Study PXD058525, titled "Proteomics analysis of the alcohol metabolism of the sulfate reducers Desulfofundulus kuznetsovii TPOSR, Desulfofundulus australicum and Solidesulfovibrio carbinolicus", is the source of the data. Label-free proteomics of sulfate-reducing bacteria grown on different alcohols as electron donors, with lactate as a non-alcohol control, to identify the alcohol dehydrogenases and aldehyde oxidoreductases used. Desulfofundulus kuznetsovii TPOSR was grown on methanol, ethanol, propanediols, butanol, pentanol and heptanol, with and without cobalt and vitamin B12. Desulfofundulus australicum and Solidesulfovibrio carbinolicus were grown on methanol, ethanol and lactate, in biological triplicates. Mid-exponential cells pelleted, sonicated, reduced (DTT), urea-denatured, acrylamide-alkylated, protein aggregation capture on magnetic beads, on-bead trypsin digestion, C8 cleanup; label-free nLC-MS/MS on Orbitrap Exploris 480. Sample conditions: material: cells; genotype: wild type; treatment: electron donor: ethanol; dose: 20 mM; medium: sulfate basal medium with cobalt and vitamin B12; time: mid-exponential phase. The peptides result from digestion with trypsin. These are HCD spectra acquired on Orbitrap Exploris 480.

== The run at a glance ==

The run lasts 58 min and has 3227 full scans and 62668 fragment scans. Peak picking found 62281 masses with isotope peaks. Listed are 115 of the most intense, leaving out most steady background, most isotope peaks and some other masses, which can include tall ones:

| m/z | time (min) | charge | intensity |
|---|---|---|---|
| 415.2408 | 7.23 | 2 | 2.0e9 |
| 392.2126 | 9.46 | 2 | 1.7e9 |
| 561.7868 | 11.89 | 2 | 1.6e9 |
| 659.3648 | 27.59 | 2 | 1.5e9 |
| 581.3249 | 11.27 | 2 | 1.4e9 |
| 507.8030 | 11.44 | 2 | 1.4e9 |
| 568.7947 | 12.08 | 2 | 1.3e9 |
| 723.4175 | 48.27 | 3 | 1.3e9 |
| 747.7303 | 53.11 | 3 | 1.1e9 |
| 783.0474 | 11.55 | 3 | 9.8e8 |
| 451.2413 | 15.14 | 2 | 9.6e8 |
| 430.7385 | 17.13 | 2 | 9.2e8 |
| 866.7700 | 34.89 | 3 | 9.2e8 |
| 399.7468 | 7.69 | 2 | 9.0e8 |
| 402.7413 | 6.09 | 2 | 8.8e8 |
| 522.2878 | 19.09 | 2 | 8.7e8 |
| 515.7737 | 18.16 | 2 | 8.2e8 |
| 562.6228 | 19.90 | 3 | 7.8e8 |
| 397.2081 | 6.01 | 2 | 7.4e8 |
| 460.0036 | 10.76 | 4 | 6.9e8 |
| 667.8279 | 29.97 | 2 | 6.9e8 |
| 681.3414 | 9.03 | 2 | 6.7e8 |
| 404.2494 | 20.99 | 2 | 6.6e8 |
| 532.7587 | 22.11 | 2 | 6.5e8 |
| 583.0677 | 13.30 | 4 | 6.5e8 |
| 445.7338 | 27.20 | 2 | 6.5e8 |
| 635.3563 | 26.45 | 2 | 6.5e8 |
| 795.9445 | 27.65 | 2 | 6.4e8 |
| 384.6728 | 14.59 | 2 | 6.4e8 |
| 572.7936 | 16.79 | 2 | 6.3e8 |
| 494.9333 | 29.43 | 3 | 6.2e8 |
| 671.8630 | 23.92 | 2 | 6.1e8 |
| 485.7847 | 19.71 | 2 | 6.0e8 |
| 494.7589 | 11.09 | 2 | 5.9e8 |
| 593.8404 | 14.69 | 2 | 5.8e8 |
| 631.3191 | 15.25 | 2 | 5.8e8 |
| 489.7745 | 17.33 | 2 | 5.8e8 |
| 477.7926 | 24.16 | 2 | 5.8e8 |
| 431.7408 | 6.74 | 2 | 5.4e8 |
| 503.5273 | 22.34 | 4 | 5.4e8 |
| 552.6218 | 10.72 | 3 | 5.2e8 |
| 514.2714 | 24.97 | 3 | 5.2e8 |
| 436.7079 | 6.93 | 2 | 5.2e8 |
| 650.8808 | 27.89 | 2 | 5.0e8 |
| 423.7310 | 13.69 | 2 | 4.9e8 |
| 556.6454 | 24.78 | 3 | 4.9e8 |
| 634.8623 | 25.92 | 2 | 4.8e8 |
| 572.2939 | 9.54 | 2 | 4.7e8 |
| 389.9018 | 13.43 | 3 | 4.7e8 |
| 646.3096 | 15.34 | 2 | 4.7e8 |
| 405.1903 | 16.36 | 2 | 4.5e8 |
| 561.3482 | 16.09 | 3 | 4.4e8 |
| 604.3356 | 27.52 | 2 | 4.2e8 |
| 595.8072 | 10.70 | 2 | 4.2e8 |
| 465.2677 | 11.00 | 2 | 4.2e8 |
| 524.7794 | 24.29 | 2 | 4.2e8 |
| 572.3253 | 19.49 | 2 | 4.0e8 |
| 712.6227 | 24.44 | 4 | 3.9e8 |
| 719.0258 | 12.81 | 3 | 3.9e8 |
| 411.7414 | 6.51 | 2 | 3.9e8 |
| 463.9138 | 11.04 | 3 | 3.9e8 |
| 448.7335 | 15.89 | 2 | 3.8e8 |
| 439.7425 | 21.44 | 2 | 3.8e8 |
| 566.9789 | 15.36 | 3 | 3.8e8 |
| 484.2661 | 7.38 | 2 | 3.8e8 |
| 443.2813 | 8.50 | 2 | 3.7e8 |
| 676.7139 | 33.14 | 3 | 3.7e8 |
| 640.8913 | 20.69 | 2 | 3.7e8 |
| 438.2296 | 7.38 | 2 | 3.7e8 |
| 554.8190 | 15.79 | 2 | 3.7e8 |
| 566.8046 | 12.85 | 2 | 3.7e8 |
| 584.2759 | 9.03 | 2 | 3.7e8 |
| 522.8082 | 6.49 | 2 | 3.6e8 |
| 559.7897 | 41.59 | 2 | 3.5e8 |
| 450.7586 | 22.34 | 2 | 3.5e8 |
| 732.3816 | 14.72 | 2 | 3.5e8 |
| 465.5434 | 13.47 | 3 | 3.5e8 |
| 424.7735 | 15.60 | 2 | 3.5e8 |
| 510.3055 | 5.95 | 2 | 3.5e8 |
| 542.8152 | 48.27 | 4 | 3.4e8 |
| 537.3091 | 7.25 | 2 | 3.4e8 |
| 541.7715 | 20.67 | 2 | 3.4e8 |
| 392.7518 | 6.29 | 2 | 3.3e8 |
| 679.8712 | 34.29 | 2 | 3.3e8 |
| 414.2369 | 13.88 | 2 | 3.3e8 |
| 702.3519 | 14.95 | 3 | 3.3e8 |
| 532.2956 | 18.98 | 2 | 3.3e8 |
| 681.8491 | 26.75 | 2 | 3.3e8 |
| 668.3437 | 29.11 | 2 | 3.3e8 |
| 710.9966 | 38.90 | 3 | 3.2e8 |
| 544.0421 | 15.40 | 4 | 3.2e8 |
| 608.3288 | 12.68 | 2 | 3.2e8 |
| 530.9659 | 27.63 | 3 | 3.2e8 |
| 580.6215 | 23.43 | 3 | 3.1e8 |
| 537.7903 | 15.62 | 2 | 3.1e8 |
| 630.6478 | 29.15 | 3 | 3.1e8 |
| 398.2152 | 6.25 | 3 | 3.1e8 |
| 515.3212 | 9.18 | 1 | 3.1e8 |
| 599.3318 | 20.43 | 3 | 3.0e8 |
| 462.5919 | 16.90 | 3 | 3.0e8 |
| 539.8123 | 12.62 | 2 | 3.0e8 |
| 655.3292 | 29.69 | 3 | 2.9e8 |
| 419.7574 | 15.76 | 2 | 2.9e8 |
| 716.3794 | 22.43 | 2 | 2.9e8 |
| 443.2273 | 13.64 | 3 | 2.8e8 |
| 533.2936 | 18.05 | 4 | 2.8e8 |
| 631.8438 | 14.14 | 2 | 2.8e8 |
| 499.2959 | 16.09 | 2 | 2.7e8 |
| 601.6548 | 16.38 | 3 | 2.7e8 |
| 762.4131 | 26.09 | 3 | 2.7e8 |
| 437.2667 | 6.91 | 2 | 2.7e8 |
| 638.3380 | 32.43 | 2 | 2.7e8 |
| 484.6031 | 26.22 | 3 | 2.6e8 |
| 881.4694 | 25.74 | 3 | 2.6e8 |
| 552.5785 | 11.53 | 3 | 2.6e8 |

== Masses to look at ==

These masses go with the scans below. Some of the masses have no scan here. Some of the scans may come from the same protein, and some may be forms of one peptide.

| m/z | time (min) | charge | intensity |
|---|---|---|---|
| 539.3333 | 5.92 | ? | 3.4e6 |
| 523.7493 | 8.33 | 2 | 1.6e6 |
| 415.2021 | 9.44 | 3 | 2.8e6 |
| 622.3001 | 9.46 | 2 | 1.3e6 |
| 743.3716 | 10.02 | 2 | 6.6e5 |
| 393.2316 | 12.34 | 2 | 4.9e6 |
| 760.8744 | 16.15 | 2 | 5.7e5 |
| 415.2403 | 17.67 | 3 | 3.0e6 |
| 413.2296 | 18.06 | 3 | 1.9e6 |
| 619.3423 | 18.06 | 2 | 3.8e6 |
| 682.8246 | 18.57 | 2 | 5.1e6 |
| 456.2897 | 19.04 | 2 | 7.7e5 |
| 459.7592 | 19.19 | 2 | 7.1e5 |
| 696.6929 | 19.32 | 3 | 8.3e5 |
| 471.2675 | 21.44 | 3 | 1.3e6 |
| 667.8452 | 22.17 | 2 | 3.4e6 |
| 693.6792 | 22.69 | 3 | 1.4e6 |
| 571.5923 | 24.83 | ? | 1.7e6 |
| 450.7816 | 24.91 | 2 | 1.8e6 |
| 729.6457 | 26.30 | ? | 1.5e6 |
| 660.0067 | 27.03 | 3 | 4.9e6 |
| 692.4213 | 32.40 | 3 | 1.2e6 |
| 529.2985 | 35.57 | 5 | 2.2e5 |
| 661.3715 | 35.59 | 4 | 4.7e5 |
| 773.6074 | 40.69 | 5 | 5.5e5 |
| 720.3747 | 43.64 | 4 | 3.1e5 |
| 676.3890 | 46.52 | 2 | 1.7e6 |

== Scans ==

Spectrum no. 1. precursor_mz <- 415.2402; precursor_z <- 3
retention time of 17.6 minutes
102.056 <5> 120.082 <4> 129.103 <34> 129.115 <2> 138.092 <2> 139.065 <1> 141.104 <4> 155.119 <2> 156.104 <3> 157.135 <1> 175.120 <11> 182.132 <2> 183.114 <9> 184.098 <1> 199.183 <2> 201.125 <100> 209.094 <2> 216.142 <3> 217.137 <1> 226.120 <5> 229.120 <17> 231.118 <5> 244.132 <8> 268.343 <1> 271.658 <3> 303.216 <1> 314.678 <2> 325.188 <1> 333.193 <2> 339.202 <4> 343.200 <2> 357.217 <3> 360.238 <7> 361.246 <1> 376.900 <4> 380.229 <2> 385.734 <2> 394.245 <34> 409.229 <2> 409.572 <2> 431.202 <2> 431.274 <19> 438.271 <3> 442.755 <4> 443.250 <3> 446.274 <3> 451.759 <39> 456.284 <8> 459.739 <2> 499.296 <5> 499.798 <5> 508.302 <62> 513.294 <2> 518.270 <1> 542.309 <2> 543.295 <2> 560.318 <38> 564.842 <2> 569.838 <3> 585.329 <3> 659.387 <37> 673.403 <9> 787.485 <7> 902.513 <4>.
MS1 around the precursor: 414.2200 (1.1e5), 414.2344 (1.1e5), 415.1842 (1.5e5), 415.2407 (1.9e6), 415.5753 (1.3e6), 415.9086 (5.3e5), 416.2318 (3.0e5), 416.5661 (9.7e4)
Rank 1: DLLDKVEAGKR [99%]
Protein: Ribosome-binding ATPase YchF (ychF, A0A4P6HU58, Solidesulfovibrio carbinolicus)
Peak annotations: y1 at 175.12 | y2 at 303.22 | y3 at 360.24 | y4 at 431.27 | y4++ at 216.14 | y5 at 560.32 | y6 at 659.39 | y7 at 787.49 | y7++ at 394.25 | y8 at 902.51 | y8++ at 451.76 | y9++ at 508.30 | y9+++ at 339.20 | y10++ at 564.84 | y10+++ at 376.90 | b2 at 229.12 | b5 at 585.33 | y5-H2O at 542.31 | y5-NH3 at 543.30 | y5-H2O++ at 271.66 | y7-NH3++ at 385.73 | y8-H2O++ at 442.76 | y8-NH3++ at 443.25 | y9-H2O++ at 499.30 | a2 at 201.13 | internal DK at 244.13 | internal DKV at 343.20 | internal LDK at 357.22 | internal LDKV at 456.28 | imm(E) at 102.06 | imm(R) at 129.12 | y9-H2O++ 13C at 499.80

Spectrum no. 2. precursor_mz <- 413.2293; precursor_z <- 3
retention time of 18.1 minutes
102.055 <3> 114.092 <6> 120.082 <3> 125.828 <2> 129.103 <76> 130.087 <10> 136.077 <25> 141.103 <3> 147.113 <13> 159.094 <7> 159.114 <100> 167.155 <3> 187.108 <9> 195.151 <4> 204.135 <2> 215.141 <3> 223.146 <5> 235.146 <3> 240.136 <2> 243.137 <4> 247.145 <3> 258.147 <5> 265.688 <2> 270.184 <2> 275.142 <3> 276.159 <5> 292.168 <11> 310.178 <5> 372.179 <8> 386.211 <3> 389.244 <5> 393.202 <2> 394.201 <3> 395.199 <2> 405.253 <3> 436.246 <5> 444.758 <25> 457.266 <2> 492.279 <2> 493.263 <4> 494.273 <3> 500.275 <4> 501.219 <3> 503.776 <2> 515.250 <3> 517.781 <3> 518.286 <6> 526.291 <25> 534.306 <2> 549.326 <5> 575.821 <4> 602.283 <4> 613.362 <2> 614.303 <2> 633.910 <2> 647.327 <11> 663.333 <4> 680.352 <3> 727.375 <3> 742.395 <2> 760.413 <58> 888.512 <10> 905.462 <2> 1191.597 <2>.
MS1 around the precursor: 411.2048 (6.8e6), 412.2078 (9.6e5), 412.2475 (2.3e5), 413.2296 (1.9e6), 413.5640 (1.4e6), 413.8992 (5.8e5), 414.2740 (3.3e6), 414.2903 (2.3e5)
Rank 1: SVYKLEEIEK [99%]
Protein: Ribosomal RNA large subunit methyltransferase E (rlmE, A0A4P6HZT8, Solidesulfovibrio carbinolicus)
Peak annotations: y1 at 147.11 | y2 at 276.16 | y3 at 389.24 | y4 at 518.29 | y5 at 647.33 | y6 at 760.41 | y7 at 888.51 | y7++ at 444.76 | y8++ at 526.29 | y9++ at 575.82 | b2 at 187.11 | y1-H2O at 129.10 | y1-NH3 at 130.09 | y2-H2O at 258.15 | y4-H2O at 500.28 | y6-H2O at 742.40 | y7-NH3++ at 436.25 | y8-NH3++ at 517.78 | a2 at 159.11 | internal LE-CO at 215.14 | internal LE at 243.14 | internal YK at 292.17 | internal LEE at 372.18 | internal YKL at 405.25 | internal EEIE at 501.22 | imm(E) at 102.06 | imm(Y) at 136.08

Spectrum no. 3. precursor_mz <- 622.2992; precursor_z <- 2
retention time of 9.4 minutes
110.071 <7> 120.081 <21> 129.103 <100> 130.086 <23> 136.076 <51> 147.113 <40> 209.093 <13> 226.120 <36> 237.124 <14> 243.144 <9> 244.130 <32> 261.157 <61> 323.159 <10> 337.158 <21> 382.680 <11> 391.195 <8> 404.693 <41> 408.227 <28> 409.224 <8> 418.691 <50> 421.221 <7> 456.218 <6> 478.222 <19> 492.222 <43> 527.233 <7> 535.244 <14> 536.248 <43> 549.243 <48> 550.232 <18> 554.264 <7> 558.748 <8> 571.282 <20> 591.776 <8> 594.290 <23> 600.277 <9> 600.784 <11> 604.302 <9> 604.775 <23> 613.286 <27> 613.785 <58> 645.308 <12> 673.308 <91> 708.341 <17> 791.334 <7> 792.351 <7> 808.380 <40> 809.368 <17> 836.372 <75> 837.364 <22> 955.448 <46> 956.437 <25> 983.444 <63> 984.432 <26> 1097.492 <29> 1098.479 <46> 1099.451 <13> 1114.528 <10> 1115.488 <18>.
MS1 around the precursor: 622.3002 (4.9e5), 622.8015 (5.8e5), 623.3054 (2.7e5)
Rank 1: TYRDHYFNK [99%]
Protein: Ribosomal RNA large subunit methyltransferase E (rlmE, A0A4P6HZT8, Solidesulfovibrio carbinolicus)
Peak annotations: y1 at 147.11 | y2 at 261.16 | y3 at 408.23 | y4 at 571.28 | y5 at 708.34 | b3 at 421.22 | b4 at 536.25 | b5 at 673.31 | b5++ at 337.16 | b6 at 836.37 | b6++ at 418.69 | b7 at 983.44 | b7++ at 492.22 | b8 at 1097.49 | b8++ at 549.24 | y1-H2O at 129.10 | y1-NH3 at 130.09 | y2-H2O at 243.14 | y2-NH3 at 244.13 | y3-NH3 at 391.20 | y4-NH3 at 554.26 | a2 at 237.12 | a6 at 808.38 | a7 at 955.45 | precursor-H2O++ at 613.29 | precursor-NH3++ at 613.79 | imm(H) at 110.07 | imm(F) at 120.08 | imm(Y) at 136.08

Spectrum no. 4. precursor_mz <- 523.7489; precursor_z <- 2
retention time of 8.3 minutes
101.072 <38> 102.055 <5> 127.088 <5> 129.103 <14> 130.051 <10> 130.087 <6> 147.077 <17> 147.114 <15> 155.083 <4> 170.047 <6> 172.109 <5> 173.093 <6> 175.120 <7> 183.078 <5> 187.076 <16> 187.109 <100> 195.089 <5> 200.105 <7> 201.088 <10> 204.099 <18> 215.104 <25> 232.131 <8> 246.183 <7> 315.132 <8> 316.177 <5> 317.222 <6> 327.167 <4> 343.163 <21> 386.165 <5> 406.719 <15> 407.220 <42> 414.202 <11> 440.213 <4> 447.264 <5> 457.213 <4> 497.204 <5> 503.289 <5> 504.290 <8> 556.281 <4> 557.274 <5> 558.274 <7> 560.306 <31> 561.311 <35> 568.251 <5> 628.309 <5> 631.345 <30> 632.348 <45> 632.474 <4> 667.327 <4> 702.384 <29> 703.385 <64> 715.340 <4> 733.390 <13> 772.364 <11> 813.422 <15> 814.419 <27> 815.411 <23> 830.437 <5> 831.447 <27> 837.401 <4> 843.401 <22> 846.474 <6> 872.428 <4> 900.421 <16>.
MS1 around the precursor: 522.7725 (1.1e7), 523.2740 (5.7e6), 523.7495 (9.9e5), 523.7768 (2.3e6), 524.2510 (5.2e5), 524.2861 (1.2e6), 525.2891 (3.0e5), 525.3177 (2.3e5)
Rank 1: DGDRLASGAGQ [90%]
Protein: Efflux RND transporter periplasmic adaptor subunit (C3Y92_00855, A0A4P6HV55, Solidesulfovibrio carbinolicus)
Peak annotations: y1 at 147.08 | y2 at 204.10 | b5 at 557.27 | b6 at 628.31 | b7 at 715.34 | b8 at 772.36 | b9 at 843.40 | b10 at 900.42 | y1-NH3 at 130.05 | y4-NH3 at 315.13 | a9 at 815.41 | a10 at 872.43 | imm(Q) at 101.07

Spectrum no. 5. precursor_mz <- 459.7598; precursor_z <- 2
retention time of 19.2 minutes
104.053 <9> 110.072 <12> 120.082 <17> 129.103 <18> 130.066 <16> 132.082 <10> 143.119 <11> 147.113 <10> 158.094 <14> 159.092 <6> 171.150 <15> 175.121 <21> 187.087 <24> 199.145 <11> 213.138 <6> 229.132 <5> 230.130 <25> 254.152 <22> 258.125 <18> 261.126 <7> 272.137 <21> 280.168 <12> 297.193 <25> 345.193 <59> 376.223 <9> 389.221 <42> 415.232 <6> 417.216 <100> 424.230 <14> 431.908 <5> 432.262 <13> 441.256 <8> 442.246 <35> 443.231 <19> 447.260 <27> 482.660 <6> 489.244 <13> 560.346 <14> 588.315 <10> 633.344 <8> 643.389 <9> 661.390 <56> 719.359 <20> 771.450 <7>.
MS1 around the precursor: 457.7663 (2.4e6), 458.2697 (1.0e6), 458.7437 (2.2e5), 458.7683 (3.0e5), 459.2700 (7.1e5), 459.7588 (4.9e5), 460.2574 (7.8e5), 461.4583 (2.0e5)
Rank 1: AWTIAAGTK [98%]
Protein: Ribosome-binding ATPase YchF (ychF, A0A4P6HU58, Solidesulfovibrio carbinolicus)
Peak annotations: y1 at 147.11 | y4 at 376.22 | y5 at 447.26 | y6 at 560.35 | y7 at 661.39 | b2 at 258.13 | y1-H2O at 129.10 | y7-H2O at 643.39 | y8-H2O++ at 415.23 | a2 at 230.13 | imm(W) at 159.09

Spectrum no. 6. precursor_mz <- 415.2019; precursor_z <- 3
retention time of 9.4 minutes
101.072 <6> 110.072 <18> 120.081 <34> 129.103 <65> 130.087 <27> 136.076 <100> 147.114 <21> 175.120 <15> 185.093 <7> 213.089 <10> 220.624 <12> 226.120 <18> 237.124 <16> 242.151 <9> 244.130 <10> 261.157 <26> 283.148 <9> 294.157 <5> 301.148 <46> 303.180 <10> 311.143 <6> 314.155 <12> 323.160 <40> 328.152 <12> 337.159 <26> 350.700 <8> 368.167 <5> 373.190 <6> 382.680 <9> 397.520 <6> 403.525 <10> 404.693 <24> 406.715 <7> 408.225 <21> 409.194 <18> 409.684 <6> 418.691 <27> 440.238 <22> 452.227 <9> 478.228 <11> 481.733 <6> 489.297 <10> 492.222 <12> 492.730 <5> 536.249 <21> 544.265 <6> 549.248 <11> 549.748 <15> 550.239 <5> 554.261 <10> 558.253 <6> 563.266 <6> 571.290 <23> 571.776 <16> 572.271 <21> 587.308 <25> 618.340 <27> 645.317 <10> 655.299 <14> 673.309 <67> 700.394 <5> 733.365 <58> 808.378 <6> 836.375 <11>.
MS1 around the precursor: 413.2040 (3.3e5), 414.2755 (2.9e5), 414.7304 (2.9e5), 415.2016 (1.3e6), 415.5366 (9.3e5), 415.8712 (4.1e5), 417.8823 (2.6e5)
Same neutral mass as scan 3, in a different charge state and at about the same time. Shared peaks include scan 3's b6, b6++, b7++, b8++, y1, y2, y3 and y4.
Rank 1: TYRDHYFNK [99%]
Protein: Ribosomal RNA large subunit methyltransferase E (rlmE, A0A4P6HZT8, Solidesulfovibrio carbinolicus)
Peak annotations: y1 at 147.11 | y2 at 261.16 | y3 at 408.23 | y4 at 571.29 | y8++ at 571.78 | b4 at 536.25 | b5 at 673.31 | b5++ at 337.16 | b6 at 836.38 | b6++ at 418.69 | b7++ at 492.22 | b8++ at 549.25 | y1-H2O at 129.10 | y1-NH3 at 130.09 | y2-NH3 at 244.13 | y4-NH3 at 554.26 | y7-NH3++ at 481.73 | y8-NH3++ at 563.27 | b5-H2O at 655.30 | b5-H2O++ at 328.15 | b6-H2O++ at 409.68 | a2 at 237.12 | a5 at 645.32 | a6 at 808.38 | precursor-H2O+++ at 409.19 | internal YF-CO at 283.15 | internal YF at 311.14 | imm(H) at 110.07 | imm(F) at 120.08 | imm(Y) at 136.08 | b8++ 13C at 549.75

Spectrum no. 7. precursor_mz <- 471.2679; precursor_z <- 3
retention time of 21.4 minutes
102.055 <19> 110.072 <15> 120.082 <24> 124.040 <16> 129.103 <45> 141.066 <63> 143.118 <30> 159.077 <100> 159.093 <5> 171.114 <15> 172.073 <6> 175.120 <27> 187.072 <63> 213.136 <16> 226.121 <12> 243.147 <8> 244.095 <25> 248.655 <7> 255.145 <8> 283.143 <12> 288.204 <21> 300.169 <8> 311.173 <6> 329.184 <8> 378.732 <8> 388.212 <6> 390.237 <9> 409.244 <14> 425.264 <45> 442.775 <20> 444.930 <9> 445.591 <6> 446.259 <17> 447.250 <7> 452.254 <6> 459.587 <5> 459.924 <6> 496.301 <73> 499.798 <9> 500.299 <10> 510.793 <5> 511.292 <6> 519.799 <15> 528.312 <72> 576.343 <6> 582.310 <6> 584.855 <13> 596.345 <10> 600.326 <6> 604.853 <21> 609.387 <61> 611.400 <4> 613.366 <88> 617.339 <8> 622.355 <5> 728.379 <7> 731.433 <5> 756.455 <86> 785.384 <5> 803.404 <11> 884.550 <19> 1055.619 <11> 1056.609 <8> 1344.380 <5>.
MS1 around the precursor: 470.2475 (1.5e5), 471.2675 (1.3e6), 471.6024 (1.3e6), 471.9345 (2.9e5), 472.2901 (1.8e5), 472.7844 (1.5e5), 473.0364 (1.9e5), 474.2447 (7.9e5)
Rank 1: GEGLGNKFLAHIR [99%]
Protein: Ribosome-binding ATPase YchF (ychF, A0A4P6HU58, Solidesulfovibrio carbinolicus)
Peak annotations: y1 at 175.12 | y2 at 288.20 | y3 at 425.26 | y3++ at 213.14 | y4 at 496.30 | y4++ at 248.66 | y5 at 609.39 | y6 at 756.46 | y6++ at 378.73 | y7 at 884.55 | y7++ at 442.78 | y8++ at 499.80 | y9 at 1055.62 | y9++ at 528.31 | y10++ at 584.86 | y10+++ at 390.24 | y11++ at 613.37 | y11+++ at 409.24 | b2 at 187.07 | b3 at 244.10 | b8 at 803.40 | y9-NH3++ at 519.80 | y10-NH3++ at 576.34 | y11-NH3++ at 604.85 | a2 at 159.08 | internal GL-CO at 143.12 | internal GL at 171.11 | internal GN at 172.07 | internal NK at 243.15 | internal GNK at 300.17 | imm(E) at 102.06 | imm(H) at 110.07 | imm(F) at 120.08 | y8++ 13C at 500.30

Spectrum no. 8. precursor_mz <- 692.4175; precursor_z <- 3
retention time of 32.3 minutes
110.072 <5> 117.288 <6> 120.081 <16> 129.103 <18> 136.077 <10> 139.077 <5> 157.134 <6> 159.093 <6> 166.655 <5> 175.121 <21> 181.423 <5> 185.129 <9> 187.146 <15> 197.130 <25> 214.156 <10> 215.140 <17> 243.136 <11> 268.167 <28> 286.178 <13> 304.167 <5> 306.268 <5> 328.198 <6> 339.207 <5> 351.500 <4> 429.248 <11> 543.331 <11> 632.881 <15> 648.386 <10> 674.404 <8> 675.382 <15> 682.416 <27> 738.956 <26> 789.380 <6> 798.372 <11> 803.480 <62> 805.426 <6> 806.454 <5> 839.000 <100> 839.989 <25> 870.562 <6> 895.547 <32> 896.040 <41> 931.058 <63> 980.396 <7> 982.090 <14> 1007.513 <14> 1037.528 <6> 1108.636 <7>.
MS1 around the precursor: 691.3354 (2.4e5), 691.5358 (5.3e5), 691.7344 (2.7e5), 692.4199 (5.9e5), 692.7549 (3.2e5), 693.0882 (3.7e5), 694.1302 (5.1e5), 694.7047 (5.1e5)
Rank 1: LTALAELVRPQQVLPATVR [99%]
Protein: Ribosome-binding ATPase YchF (ychF, A0A4P6HU58, Solidesulfovibrio carbinolicus)
Peak annotations: y1 at 175.12 | y5 at 543.33 | y11++ at 632.88 | y12++ at 682.42 | y13++ at 738.96 | y14++ at 803.48 | y15++ at 839.00 | y16++ at 895.55 | y17++ at 931.06 | b2 at 215.14 | b3 at 286.18 | y4-NH3 at 429.25 | b2-H2O at 197.13 | b3-H2O at 268.17 | a2 at 187.15 | internal AL-CO at 157.13 | internal AL at 185.13 | internal EL at 243.14

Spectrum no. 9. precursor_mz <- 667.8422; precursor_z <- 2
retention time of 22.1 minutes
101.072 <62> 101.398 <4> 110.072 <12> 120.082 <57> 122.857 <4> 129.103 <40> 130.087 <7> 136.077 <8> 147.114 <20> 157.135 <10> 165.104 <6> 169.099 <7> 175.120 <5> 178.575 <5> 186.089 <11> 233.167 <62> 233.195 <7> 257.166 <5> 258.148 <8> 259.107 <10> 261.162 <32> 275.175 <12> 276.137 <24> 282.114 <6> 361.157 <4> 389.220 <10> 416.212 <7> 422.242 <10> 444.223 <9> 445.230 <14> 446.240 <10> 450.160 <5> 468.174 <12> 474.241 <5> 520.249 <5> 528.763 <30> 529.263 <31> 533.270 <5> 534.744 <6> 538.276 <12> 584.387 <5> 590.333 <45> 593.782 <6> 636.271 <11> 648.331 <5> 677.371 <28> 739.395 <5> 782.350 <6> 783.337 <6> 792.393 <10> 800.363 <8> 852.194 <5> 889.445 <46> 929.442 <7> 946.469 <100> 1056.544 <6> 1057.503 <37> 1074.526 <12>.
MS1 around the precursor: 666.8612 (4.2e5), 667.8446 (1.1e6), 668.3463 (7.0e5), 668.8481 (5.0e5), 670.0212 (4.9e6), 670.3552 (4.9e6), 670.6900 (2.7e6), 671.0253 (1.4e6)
Rank 1: IFQGPDSPAFQK [99%]
Protein: Ribosomal RNA large subunit methyltransferase E (rlmE, A0A4P6HZT8, Solidesulfovibrio carbinolicus)
Peak annotations: y1 at 147.11 | y2 at 275.18 | y3 at 422.24 | y5 at 590.33 | y6 at 677.37 | y7 at 792.39 | y8 at 889.45 | y8++ at 445.23 | y9 at 946.47 | y10 at 1074.53 | b2 at 261.16 | b3 at 389.22 | b4 at 446.24 | y1-H2O at 129.10 | y1-NH3 at 130.09 | y2-NH3 at 258.15 | y9-NH3 at 929.44 | y10-NH3 at 1057.50 | y10-H2O++ at 528.76 | a2 at 233.17 | internal PA at 169.10 | internal QG at 186.09 | internal FQ at 276.14 | imm(Q) at 101.07 | imm(F) at 120.08 | y10-H2O++ 13C at 529.26

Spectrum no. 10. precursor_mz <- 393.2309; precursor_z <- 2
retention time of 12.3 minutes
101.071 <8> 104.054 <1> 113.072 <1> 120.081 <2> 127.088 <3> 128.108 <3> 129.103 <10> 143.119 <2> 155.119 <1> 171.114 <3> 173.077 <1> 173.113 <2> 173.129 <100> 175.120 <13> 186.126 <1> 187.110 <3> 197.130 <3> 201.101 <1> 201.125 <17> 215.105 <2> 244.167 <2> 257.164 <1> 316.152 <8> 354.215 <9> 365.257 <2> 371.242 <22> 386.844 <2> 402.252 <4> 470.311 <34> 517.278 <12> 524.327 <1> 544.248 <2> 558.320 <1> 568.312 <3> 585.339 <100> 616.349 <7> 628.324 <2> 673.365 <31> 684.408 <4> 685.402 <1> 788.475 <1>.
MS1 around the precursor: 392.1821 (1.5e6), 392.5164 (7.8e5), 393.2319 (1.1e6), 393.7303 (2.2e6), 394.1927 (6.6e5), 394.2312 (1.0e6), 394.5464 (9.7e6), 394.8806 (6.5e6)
Rank 1: TVDVPVR [99%]
Protein: Efflux RND transporter periplasmic adaptor subunit (C3Y92_00855, A0A4P6HV55, Solidesulfovibrio carbinolicus)
Peak annotations: y1 at 175.12 | y3 at 371.24 | y4 at 470.31 | y5 at 585.34 | y6 at 684.41 | b2 at 201.13 | b3 at 316.15 | y2-NH3 at 257.16 | y3-NH3 at 354.22 | y5-NH3 at 568.31 | a2 at 173.13 | internal VD-CO at 187.11 | internal VP at 197.13 | internal VD at 215.11

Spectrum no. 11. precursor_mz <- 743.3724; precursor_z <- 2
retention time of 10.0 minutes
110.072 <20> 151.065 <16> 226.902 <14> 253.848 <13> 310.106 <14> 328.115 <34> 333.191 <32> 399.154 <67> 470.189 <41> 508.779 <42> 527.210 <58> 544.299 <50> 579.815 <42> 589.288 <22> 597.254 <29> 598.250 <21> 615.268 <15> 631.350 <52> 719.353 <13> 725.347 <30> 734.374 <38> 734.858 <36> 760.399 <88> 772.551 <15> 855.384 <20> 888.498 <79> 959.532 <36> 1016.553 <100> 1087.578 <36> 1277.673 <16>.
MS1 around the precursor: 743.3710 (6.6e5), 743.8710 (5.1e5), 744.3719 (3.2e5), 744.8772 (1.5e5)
Rank 1: (pyro)-QSEAAGAKEQAVASR [99%]
Protein: Efflux RND transporter periplasmic adaptor subunit (C3Y92_00855, A0A4P6HV55, Solidesulfovibrio carbinolicus)
Peak annotations: y3 at 333.19 | y6 at 631.35 | y7 at 760.40 | y8 at 888.50 | y9 at 959.53 | y10 at 1016.55 | y10++ at 508.78 | y11 at 1087.58 | y11++ at 544.30 | y12++ at 579.82 | b3 at 328.12 | b4 at 399.15 | b5 at 470.19 | b6 at 527.21 | b7 at 598.25 | b9 at 855.38 | b3-H2O at 310.11 | precursor-H2O++ at 734.37 | precursor-NH3++ at 734.86

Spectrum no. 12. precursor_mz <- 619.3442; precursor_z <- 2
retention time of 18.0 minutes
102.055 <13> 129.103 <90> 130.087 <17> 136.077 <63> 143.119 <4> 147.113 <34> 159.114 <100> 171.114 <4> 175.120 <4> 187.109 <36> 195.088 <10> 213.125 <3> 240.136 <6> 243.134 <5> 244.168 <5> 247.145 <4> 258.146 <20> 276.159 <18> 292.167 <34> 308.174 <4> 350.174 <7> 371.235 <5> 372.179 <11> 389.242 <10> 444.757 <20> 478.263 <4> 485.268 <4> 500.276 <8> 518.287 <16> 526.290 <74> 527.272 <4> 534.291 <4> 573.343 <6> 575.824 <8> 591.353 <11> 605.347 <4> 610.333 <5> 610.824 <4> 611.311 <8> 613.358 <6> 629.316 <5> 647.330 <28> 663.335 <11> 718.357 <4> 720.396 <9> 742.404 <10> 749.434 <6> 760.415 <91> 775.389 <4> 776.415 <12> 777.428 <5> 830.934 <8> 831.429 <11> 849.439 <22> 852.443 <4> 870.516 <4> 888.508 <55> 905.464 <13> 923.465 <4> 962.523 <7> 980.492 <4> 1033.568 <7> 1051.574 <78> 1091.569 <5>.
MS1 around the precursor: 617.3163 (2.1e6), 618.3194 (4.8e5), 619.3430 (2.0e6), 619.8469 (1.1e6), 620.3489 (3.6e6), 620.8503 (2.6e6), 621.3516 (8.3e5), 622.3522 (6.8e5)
The same neutral mass as scan 2, at another charge and at about the same time. Shared peaks include scan 2's y3, y4, y5, y6, y7, y7++, y8++ and y9++.
Rank 1: SVYKLEEIEK [99%]
Protein: Ribosomal RNA large subunit methyltransferase E (rlmE, A0A4P6HZT8, Solidesulfovibrio carbinolicus)
Peak annotations: y1 at 147.11 | y2 at 276.16 | y3 at 389.24 | y4 at 518.29 | y5 at 647.33 | y6 at 760.42 | y7 at 888.51 | y7++ at 444.76 | y8 at 1051.57 | y8++ at 526.29 | y9++ at 575.82 | b2 at 187.11 | b3 at 350.17 | b4 at 478.26 | b5 at 591.35 | b6 at 720.40 | b7 at 849.44 | b8 at 962.52 | b9 at 1091.57 | y1-H2O at 129.10 | y1-NH3 at 130.09 | y2-H2O at 258.15 | y3-H2O at 371.24 | y4-H2O at 500.28 | y5-H2O at 629.32 | y6-H2O at 742.40 | y8-H2O at 1033.57 | b5-H2O at 573.34 | b7-H2O at 831.43 | a2 at 159.11 | precursor-H2O++ at 610.33 | precursor-NH3++ at 610.82 | internal LE at 243.13 | internal YK at 292.17 | internal LEE at 372.18 | imm(E) at 102.06 | imm(Y) at 136.08

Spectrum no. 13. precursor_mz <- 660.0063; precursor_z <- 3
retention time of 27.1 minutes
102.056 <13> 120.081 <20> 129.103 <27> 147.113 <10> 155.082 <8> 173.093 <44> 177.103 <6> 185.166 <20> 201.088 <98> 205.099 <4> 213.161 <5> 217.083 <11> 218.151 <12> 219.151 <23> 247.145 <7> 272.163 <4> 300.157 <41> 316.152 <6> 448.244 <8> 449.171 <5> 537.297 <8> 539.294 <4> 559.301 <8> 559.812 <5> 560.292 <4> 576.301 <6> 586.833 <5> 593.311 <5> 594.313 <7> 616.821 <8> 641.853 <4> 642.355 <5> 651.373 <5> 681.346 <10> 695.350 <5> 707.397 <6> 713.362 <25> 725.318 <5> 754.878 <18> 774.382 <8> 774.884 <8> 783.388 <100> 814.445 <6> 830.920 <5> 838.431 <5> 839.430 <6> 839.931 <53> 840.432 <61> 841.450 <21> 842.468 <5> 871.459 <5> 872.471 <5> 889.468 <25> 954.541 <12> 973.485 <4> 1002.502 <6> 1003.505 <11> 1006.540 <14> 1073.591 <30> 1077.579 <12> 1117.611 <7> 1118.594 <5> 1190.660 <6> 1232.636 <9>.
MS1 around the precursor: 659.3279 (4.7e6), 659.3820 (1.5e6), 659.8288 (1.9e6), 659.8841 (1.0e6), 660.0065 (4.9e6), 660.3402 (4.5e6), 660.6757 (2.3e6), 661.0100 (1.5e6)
Rank 1: AEVIGFEDYLKHQTEAK [99%]
Protein: Ribosome-binding ATPase YchF (ychF, A0A4P6HU58, Solidesulfovibrio carbinolicus)
Peak annotations: y1 at 147.11 | y2 at 218.15 | y4 at 448.24 | y5 at 576.30 | y6 at 713.36 | y7 at 841.45 | y8 at 954.54 | y9 at 1117.61 | y9++ at 559.30 | y10 at 1232.64 | y10++ at 616.82 | y11++ at 681.35 | y12++ at 754.88 | y13++ at 783.39 | y14++ at 839.93 | y14+++ at 560.29 | y15++ at 889.47 | y15+++ at 593.31 | b2 at 201.09 | b3 at 300.16 | y1-H2O at 129.10 | y6-H2O at 695.35 | y13-H2O++ at 774.38 | y14-H2O++ at 830.92 | a2 at 173.09 | a3 at 272.16 | internal GF-CO at 177.10 | internal VI-CO at 185.17 | internal GF at 205.10 | internal VI at 213.16 | internal GFED at 449.17 | imm(E) at 102.06 | imm(F) at 120.08 | y13-H2O++ 13C at 774.88 | y14++ 13C at 840.43

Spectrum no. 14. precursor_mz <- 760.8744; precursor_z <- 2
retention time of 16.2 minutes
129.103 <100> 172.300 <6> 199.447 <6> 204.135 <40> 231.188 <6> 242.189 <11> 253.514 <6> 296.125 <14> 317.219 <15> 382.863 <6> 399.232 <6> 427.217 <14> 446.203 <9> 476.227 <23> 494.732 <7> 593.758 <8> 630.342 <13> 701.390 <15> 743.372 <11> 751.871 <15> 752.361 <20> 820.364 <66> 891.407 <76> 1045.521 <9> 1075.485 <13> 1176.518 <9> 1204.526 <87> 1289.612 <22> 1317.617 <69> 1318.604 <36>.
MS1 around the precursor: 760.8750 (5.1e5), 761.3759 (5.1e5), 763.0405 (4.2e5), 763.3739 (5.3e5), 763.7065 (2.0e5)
Rank 1: RFGDASADAPSELKG [99%]
Protein: NADH-quinone oxidoreductase subunit K (nuoK, A0A4V0YQZ8, Solidesulfovibrio carbinolicus)
Peak annotations: y2 at 204.14 | y3 at 317.22 | y6 at 630.34 | y7 at 701.39 | y11 at 1045.52 | b4 at 476.23 | b8 at 820.36 | b9 at 891.41 | b9++ at 446.20 | b10++ at 494.73 | b11 at 1075.49 | b12 at 1204.53 | b13 at 1317.62 | b12-H2O++ at 593.76 | a13 at 1289.61 | precursor-H2O++ at 751.87 | precursor-NH3++ at 752.36 | internal LK at 242.19 | internal PSEL at 427.22

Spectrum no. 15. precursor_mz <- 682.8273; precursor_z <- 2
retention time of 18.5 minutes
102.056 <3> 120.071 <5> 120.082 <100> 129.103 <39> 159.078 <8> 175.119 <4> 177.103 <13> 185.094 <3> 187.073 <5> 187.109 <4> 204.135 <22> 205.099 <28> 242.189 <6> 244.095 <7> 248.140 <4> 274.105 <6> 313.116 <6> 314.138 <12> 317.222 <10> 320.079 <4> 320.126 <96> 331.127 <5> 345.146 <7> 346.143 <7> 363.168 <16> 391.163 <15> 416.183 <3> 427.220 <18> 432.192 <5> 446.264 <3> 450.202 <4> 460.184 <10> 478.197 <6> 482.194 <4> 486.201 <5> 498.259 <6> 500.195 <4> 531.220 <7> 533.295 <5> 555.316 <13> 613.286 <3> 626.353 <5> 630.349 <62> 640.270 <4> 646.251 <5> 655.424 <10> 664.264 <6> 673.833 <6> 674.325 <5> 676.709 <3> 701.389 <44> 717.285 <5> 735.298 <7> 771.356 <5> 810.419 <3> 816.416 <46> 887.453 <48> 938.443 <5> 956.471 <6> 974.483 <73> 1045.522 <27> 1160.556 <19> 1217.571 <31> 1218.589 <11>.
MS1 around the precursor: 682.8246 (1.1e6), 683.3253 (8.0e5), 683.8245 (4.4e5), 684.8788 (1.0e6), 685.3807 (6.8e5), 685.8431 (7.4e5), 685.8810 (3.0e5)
Compared with scan 14, this peptide measures about 156.09 Da lighter. Shared peaks include scan 14's y2, y3, y6, y7 and y11. Moved by the same mass: that scan's b4 to 320.13 (b3 here), b8 to 664.26 (b7 here), b9 to 735.30 (b8 here).
Rank 1: FGDASADAPSELKG [99%]
Protein: NADH-quinone oxidoreductase subunit K (nuoK, A0A4V0YQZ8, Solidesulfovibrio carbinolicus)
Peak annotations: y2 at 204.14 | y3 at 317.22 | y4 at 446.26 | y5 at 533.30 | y6 at 630.35 | y7 at 701.39 | y8 at 816.42 | y9 at 887.45 | y10 at 974.48 | y11 at 1045.52 | y12 at 1160.56 | y13 at 1217.57 | b2 at 205.10 | b3 at 320.13 | b4 at 391.16 | b5 at 478.20 | b7 at 664.26 | b8 at 735.30 | y2-NH3 at 187.11 | y10-H2O at 956.47 | b5-H2O at 460.18 | b6-H2O at 531.22 | b7-H2O at 646.25 | b8-H2O at 717.29 | a2 at 177.10 | a4 at 363.17 | a5 at 450.20 | internal AS at 159.08 | internal PS at 185.09 | internal DA at 187.07 | internal LK at 242.19 | internal GDA at 244.10 | internal DAS at 274.11 | internal PSE at 314.14 | internal GDAS at 331.13 | internal PSEL at 427.22 | internal PSELK at 555.32 | imm(E) at 102.06 | imm(F) at 120.08

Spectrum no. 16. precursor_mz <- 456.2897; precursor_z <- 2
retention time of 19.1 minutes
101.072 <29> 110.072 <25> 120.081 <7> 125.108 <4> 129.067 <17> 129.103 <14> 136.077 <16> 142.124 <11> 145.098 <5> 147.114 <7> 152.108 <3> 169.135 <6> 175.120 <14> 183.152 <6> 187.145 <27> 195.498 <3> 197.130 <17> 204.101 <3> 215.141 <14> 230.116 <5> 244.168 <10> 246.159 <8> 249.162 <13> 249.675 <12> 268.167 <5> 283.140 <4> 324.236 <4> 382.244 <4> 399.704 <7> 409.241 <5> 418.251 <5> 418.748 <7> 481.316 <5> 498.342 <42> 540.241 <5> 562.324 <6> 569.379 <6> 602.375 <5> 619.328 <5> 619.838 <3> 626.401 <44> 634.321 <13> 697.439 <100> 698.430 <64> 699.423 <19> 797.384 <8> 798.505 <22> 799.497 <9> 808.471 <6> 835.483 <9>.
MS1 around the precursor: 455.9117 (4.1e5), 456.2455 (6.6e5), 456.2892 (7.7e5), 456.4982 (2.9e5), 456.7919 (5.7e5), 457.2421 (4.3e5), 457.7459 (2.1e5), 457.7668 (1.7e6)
Rank 1: LTAGAPILR [95%]
Protein: Efflux RND transporter periplasmic adaptor subunit (C3Y92_00855, A0A4P6HV55, Solidesulfovibrio carbinolicus)
Peak annotations: y1 at 175.12 | y4 at 498.34 | y4++ at 249.68 | y5 at 569.38 | y6 at 626.40 | y7 at 697.44 | b2 at 215.14 | y4-NH3 at 481.32 | b2-H2O at 197.13 | b3-H2O at 268.17 | a2 at 187.15 | internal AG-CO at 101.07 | internal AG at 129.07 | internal TAG at 230.12

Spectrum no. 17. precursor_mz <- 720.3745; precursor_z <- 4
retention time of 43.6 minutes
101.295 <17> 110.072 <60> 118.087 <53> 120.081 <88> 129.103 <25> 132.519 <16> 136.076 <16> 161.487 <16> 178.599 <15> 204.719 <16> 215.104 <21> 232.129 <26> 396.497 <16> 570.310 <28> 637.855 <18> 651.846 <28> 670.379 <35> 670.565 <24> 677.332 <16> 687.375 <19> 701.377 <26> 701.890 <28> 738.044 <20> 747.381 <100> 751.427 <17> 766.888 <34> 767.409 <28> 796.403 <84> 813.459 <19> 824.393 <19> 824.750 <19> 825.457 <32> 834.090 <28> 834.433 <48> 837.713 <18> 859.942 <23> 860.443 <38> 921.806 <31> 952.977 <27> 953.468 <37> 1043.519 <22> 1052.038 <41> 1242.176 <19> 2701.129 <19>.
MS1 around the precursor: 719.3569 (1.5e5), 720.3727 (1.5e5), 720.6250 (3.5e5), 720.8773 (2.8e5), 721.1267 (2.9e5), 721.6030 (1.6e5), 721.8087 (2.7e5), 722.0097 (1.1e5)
Rank 1: AAGVLRQEGKEYVMADADVVHFLFNV [99%]
Protein: Ribosome-binding ATPase YchF (ychF, A0A4P6HU58, Solidesulfovibrio carbinolicus)
Peak annotations: y1 at 118.09 | y2 at 232.13 | b8 at 825.46 | b11++ at 570.31 | b12++ at 651.85 | b13++ at 701.38 | b14++ at 766.89 | b16++ at 859.94 | b18++ at 952.98 | b20++ at 1052.04 | b21+++ at 747.38 | b22+++ at 796.40 | b23+++ at 834.09 | y2-NH3 at 215.10 | b20-NH3++ at 1043.52 | imm(H) at 110.07 | imm(F) at 120.08 | imm(Y) at 136.08 | b16++ 13C at 860.44

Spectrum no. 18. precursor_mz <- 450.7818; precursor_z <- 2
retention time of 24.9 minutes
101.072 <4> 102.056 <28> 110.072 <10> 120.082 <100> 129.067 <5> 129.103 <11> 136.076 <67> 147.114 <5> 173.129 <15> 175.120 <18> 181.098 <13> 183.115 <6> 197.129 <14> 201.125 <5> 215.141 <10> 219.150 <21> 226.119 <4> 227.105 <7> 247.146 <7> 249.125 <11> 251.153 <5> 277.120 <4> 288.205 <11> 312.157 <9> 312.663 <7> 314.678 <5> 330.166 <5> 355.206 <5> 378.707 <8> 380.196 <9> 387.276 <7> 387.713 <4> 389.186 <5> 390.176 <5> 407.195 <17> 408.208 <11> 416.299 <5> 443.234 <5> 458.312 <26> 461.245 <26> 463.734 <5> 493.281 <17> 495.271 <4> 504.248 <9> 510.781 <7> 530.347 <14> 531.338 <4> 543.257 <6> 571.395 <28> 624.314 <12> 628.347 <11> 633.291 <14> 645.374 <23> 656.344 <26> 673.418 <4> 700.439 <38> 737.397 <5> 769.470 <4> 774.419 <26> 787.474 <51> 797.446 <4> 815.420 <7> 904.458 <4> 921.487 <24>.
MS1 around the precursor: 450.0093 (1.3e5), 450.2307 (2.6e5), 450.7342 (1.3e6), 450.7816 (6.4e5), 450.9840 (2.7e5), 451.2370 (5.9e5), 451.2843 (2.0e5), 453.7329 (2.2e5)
Rank 1: LSELAVLR [99%]
Protein: Efflux RND transporter periplasmic adaptor subunit (C3Y92_00855, A0A4P6HV55, Solidesulfovibrio carbinolicus)
Peak annotations: y1 at 175.12 | y2 at 288.21 | y3 at 387.28 | y4 at 458.31 | y5 at 571.40 | y6 at 700.44 | y7 at 787.47 | b2 at 201.13 | b3 at 330.17 | y7-H2O at 769.47 | b2-H2O at 183.12 | b3-H2O at 312.16 | a2 at 173.13 | imm(E) at 102.06
Apparently also in the isolation window: KDYPEFVFEDNKIR/4 at m/z 450.73, with b3 at 407.20 | y3 at 416.30 | b4 at 504.25 | y4 at 530.35 | b5 at 633.29 | y5 at 645.37 | y6 at 774.42 | y7 at 921.49

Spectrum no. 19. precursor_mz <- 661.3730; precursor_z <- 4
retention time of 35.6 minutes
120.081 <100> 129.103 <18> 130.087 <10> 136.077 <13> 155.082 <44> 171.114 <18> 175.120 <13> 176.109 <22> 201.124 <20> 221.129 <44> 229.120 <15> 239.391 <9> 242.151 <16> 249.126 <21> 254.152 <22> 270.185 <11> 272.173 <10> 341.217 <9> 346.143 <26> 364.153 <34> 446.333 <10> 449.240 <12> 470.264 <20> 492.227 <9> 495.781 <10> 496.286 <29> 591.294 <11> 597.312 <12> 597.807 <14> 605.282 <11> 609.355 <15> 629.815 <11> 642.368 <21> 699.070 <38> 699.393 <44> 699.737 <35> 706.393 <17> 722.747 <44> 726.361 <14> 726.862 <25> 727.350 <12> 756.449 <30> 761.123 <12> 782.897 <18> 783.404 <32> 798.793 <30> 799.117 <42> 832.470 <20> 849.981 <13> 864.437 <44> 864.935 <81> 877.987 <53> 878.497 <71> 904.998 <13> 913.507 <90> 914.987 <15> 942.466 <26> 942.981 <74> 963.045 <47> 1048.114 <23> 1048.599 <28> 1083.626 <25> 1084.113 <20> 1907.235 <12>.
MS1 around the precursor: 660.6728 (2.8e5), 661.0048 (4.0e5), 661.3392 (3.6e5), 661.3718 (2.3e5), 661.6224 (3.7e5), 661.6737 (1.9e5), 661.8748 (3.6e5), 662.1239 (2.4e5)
Rank 1: FTDIAGLVAGASKGEGLGNKFLAHIR [90%]
Protein: Ribosome-binding ATPase YchF (ychF, A0A4P6HU58, Solidesulfovibrio carbinolicus)
Peak annotations: y1 at 175.12 | y6 at 756.45 | y13++ at 706.39 | y17++ at 877.99 | y18++ at 913.51 | y18+++ at 609.36 | y19++ at 963.05 | y19+++ at 642.37 | y21++ at 1048.11 | y21+++ at 699.07 | y22++ at 1083.63 | y22+++ at 722.75 | y24+++ at 798.79 | y25+++ at 832.47 | b2 at 249.13 | b3 at 364.15 | y18-NH3++ at 905.00 | b3-H2O at 346.14 | a2 at 221.13 | internal IAG at 242.15 | internal GLV at 270.19 | imm(F) at 120.08

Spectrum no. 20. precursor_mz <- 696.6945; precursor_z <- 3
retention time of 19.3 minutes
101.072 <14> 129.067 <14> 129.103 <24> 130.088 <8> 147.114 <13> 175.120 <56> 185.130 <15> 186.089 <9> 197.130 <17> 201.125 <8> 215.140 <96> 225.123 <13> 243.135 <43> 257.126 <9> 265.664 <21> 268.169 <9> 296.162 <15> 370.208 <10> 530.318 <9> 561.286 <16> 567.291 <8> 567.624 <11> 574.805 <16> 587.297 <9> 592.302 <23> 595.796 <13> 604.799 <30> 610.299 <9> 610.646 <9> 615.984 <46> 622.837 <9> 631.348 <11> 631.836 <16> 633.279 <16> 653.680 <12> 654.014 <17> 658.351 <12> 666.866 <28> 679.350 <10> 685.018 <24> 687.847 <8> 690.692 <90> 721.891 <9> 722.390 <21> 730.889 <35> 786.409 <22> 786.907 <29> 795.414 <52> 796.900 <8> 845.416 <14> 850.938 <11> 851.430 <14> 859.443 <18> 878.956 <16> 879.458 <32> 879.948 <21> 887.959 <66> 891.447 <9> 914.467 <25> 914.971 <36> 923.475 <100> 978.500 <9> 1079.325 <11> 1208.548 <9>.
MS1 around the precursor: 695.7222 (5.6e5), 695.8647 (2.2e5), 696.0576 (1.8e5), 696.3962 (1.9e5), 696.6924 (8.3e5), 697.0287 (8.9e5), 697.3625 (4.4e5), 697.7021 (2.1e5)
Rank 1: ELAGQEQALFAERDQARR [99%]
Protein: Efflux RND transporter periplasmic adaptor subunit (C3Y92_00855, A0A4P6HV55, Solidesulfovibrio carbinolicus)
Peak annotations: y1 at 175.12 | y4 at 530.32 | y4++ at 265.66 | y9++ at 574.81 | y10++ at 631.35 | y11++ at 666.87 | y12++ at 730.89 | y13++ at 795.41 | y14++ at 859.44 | y15++ at 887.96 | y16++ at 923.48 | y16+++ at 615.98 | y17+++ at 653.68 | b2 at 243.14 | y10-NH3++ at 622.84 | y11-NH3++ at 658.35 | y12-H2O++ at 721.89 | y12-NH3++ at 722.39 | y13-H2O++ at 786.41 | y13-NH3++ at 786.91 | y14-NH3++ at 850.94 | y15-H2O++ at 878.96 | y16-H2O++ at 914.47 | y16-NH3++ at 914.97 | b2-H2O at 225.12 | b3-H2O at 296.16 | a2 at 215.14 | precursor-H2O+++ at 690.69 | internal AG at 129.07 | internal LA at 185.13 | internal GQ at 186.09 | internal AGQ at 257.13 | internal LAGQ at 370.21 | imm(Q) at 101.07 | y17+++ 13C at 654.01 | y15-H2O++ 13C at 879.46

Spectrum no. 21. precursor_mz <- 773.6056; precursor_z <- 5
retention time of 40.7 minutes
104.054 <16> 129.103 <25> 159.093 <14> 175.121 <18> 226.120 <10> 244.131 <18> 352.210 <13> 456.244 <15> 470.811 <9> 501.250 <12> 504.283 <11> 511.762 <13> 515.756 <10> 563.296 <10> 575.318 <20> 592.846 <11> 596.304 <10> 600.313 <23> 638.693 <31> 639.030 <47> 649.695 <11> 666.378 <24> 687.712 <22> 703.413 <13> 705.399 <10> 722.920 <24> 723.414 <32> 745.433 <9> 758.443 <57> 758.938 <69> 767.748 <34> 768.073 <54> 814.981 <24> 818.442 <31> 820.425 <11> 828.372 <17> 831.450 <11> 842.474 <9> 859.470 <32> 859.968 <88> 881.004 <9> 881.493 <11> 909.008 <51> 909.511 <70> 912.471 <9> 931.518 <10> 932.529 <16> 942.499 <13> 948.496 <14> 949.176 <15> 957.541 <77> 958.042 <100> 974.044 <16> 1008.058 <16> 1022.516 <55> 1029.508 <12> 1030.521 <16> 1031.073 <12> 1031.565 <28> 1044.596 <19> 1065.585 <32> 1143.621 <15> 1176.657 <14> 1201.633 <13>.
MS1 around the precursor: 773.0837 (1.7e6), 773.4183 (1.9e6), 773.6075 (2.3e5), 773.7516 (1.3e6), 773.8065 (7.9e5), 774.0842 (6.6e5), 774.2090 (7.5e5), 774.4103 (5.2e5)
Rank 1: LLDHLMNGQPASSVDGVDTPGMIALFDEIRPLSAKR [90%]
Protein: Ribosome-binding ATPase YchF (ychF, A0A4P6HU58, Solidesulfovibrio carbinolicus)
Peak annotations: y1 at 175.12 | y8++ at 470.81 | y10++ at 592.85 | y11++ at 666.38 | y12++ at 722.92 | y13++ at 758.44 | y14++ at 814.98 | y16++ at 909.01 | y17++ at 957.54 | y17+++ at 638.69 | y18++ at 1008.06 | y19++ at 1065.59 | y21++ at 1143.62 | b9 at 1022.52 | b9++ at 511.76 | imm(M) at 104.05 | y17+++ 13C at 639.03 | y13++ 13C at 758.94 | y16++ 13C at 909.51 | y17++ 13C at 958.04
Apparently also in the isolation window: WADKVGGDISIMLLDKASLER/3 at m/z 773.08, with b4 at 501.25 | y4 at 504.28 | y5 at 575.32 | b5 at 600.31 | y6 at 703.41 | y7 at 818.44 | b10 at 1029.51

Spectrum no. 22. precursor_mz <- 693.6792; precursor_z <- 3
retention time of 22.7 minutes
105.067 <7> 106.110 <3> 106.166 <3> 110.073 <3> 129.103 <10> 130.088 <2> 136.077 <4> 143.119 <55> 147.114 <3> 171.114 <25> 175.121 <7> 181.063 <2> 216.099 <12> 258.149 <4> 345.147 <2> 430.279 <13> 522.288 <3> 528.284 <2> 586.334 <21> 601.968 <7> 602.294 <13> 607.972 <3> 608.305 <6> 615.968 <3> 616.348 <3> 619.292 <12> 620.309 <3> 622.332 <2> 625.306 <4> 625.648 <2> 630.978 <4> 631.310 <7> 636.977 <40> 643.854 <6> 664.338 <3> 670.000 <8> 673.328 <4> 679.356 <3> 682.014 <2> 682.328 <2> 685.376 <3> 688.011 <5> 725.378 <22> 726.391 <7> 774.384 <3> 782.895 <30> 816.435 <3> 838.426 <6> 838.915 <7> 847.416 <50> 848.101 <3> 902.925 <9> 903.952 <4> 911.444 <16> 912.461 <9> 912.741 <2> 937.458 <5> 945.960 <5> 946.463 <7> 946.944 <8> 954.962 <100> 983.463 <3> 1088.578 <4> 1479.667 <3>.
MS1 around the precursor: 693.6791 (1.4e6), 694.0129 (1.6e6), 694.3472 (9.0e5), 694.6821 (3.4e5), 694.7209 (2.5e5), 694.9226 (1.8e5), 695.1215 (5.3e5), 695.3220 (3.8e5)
Rank 1: AVSQEDYDKARAEADALAR [99%]
Protein: Efflux RND transporter periplasmic adaptor subunit (C3Y92_00855, A0A4P6HV55, Solidesulfovibrio carbinolicus)
Peak annotations: y1 at 175.12 | y4 at 430.28 | y6 at 616.35 | y8 at 816.44 | y10++ at 522.29 | y11++ at 586.33 | y12++ at 643.85 | y13++ at 725.38 | y14++ at 782.90 | y15++ at 847.42 | y16++ at 911.44 | y17++ at 954.96 | y17+++ at 636.98 | y18+++ at 670.00 | b2 at 171.11 | b3 at 258.15 | y5-NH3 at 528.28 | y14-NH3++ at 774.38 | y15-NH3++ at 838.92 | y16-NH3++ at 902.93 | y17-H2O++ at 945.96 | y17-NH3++ at 946.46 | a2 at 143.12 | precursor-NH3+++ at 688.01 | internal SQ at 216.10 | imm(Y) at 136.08

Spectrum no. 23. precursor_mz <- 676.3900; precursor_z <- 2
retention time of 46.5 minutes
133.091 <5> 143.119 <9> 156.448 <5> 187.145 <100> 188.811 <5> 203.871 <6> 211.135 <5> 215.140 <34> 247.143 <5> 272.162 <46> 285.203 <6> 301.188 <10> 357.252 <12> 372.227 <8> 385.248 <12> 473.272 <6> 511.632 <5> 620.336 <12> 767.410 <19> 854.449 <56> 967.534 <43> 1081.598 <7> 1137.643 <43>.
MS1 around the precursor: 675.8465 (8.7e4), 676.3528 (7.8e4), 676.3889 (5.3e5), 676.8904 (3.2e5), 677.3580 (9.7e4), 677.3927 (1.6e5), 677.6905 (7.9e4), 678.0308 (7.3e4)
Rank 1: TLGLLSFFTAGPK [99%]
Protein: Ribosome-binding ATPase YchF (ychF, A0A4P6HU58, Solidesulfovibrio carbinolicus)
Peak annotations: y3 at 301.19 | y4 at 372.23 | y5 at 473.27 | y6 at 620.34 | y7 at 767.41 | y8 at 854.45 | y9 at 967.53 | y11 at 1137.64 | b2 at 215.14 | b3 at 272.16 | b4 at 385.25 | a2 at 187.15 | a4 at 357.25

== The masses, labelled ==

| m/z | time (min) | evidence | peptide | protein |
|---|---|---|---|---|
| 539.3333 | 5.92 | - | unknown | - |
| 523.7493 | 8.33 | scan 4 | DGDRLASGAGQ | Efflux RND transporter periplasmic adaptor subunit (A0A4P6HV55) |
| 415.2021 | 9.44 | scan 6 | TYRDHYFNK | rlmE |
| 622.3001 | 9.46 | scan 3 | TYRDHYFNK | rlmE |
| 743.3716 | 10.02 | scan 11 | (pyro)-QSEAAGAKEQAVASR | Efflux RND transporter periplasmic adaptor subunit (A0A4P6HV55) |
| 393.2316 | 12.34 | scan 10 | TVDVPVR | Efflux RND transporter periplasmic adaptor subunit (A0A4P6HV55) |
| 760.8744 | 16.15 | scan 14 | RFGDASADAPSELKG | nuoK |
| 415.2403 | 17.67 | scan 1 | DLLDKVEAGKR | ychF |
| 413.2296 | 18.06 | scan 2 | SVYKLEEIEK | rlmE |
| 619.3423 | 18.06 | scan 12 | SVYKLEEIEK | rlmE |
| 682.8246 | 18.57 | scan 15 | FGDASADAPSELKG | nuoK |
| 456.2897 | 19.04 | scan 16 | LTAGAPILR | Efflux RND transporter periplasmic adaptor subunit (A0A4P6HV55) |
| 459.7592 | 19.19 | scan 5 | AWTIAAGTK | ychF |
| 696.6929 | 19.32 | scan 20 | ELAGQEQALFAERDQARR | Efflux RND transporter periplasmic adaptor subunit (A0A4P6HV55) |
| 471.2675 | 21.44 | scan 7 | GEGLGNKFLAHIR | ychF |
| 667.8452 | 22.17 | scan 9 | IFQGPDSPAFQK | rlmE |
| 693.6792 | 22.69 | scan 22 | AVSQEDYDKARAEADALAR | Efflux RND transporter periplasmic adaptor subunit (A0A4P6HV55) |
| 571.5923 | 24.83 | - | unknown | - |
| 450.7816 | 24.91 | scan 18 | LSELAVLR | Efflux RND transporter periplasmic adaptor subunit (A0A4P6HV55) |
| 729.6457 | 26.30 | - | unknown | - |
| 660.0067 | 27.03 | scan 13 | AEVIGFEDYLKHQTEAK | ychF |
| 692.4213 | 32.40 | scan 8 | LTALAELVRPQQVLPATVR | ychF |
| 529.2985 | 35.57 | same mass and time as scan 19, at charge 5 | FTDIAGLVAGASKGEGLGNKFLAHIR | ychF |
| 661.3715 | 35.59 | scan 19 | FTDIAGLVAGASKGEGLGNKFLAHIR | ychF |
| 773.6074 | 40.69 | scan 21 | LLDHLMNGQPASSVDGVDTPGMIALFDEIRPLSAKR | ychF |
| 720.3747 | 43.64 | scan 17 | AAGVLRQEGKEYVMADADVVHFLFNV | ychF |
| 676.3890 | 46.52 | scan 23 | TLGLLSFFTAGPK | ychF |

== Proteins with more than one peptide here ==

- Scans 1, 5, 7, 8, 13, 17, 19, 21 and 23: 9 peptides of Ribosome-binding ATPase YchF (ychF, A0A4P6HU58, Solidesulfovibrio carbinolicus). These scans cover residues 52-96, 159-205, 282-294, 298-306, 325-341 and 344-369 of its 369 residues.
- Scans 2, 3, 6, 9 and 12: 3 peptides of Ribosomal RNA large subunit methyltransferase E (rlmE, A0A4P6HZT8, Solidesulfovibrio carbinolicus). These scans cover residues 3-11, 21-30 and 152-163 of its 213 residues.
- Scans 4, 10, 11, 16, 18, 20 and 22: 7 peptides of Efflux RND transporter periplasmic adaptor subunit (C3Y92_00855, A0A4P6HV55, Solidesulfovibrio carbinolicus). These scans cover residues 31-37, 81-89, 94-111, 138-179 and 389-399 of its 399 residues.
- Scans 14 and 15: 2 peptides of NADH-quinone oxidoreductase subunit K (nuoK, A0A4V0YQZ8, Solidesulfovibrio carbinolicus). These scans cover residues 88-102 of its 102 residues.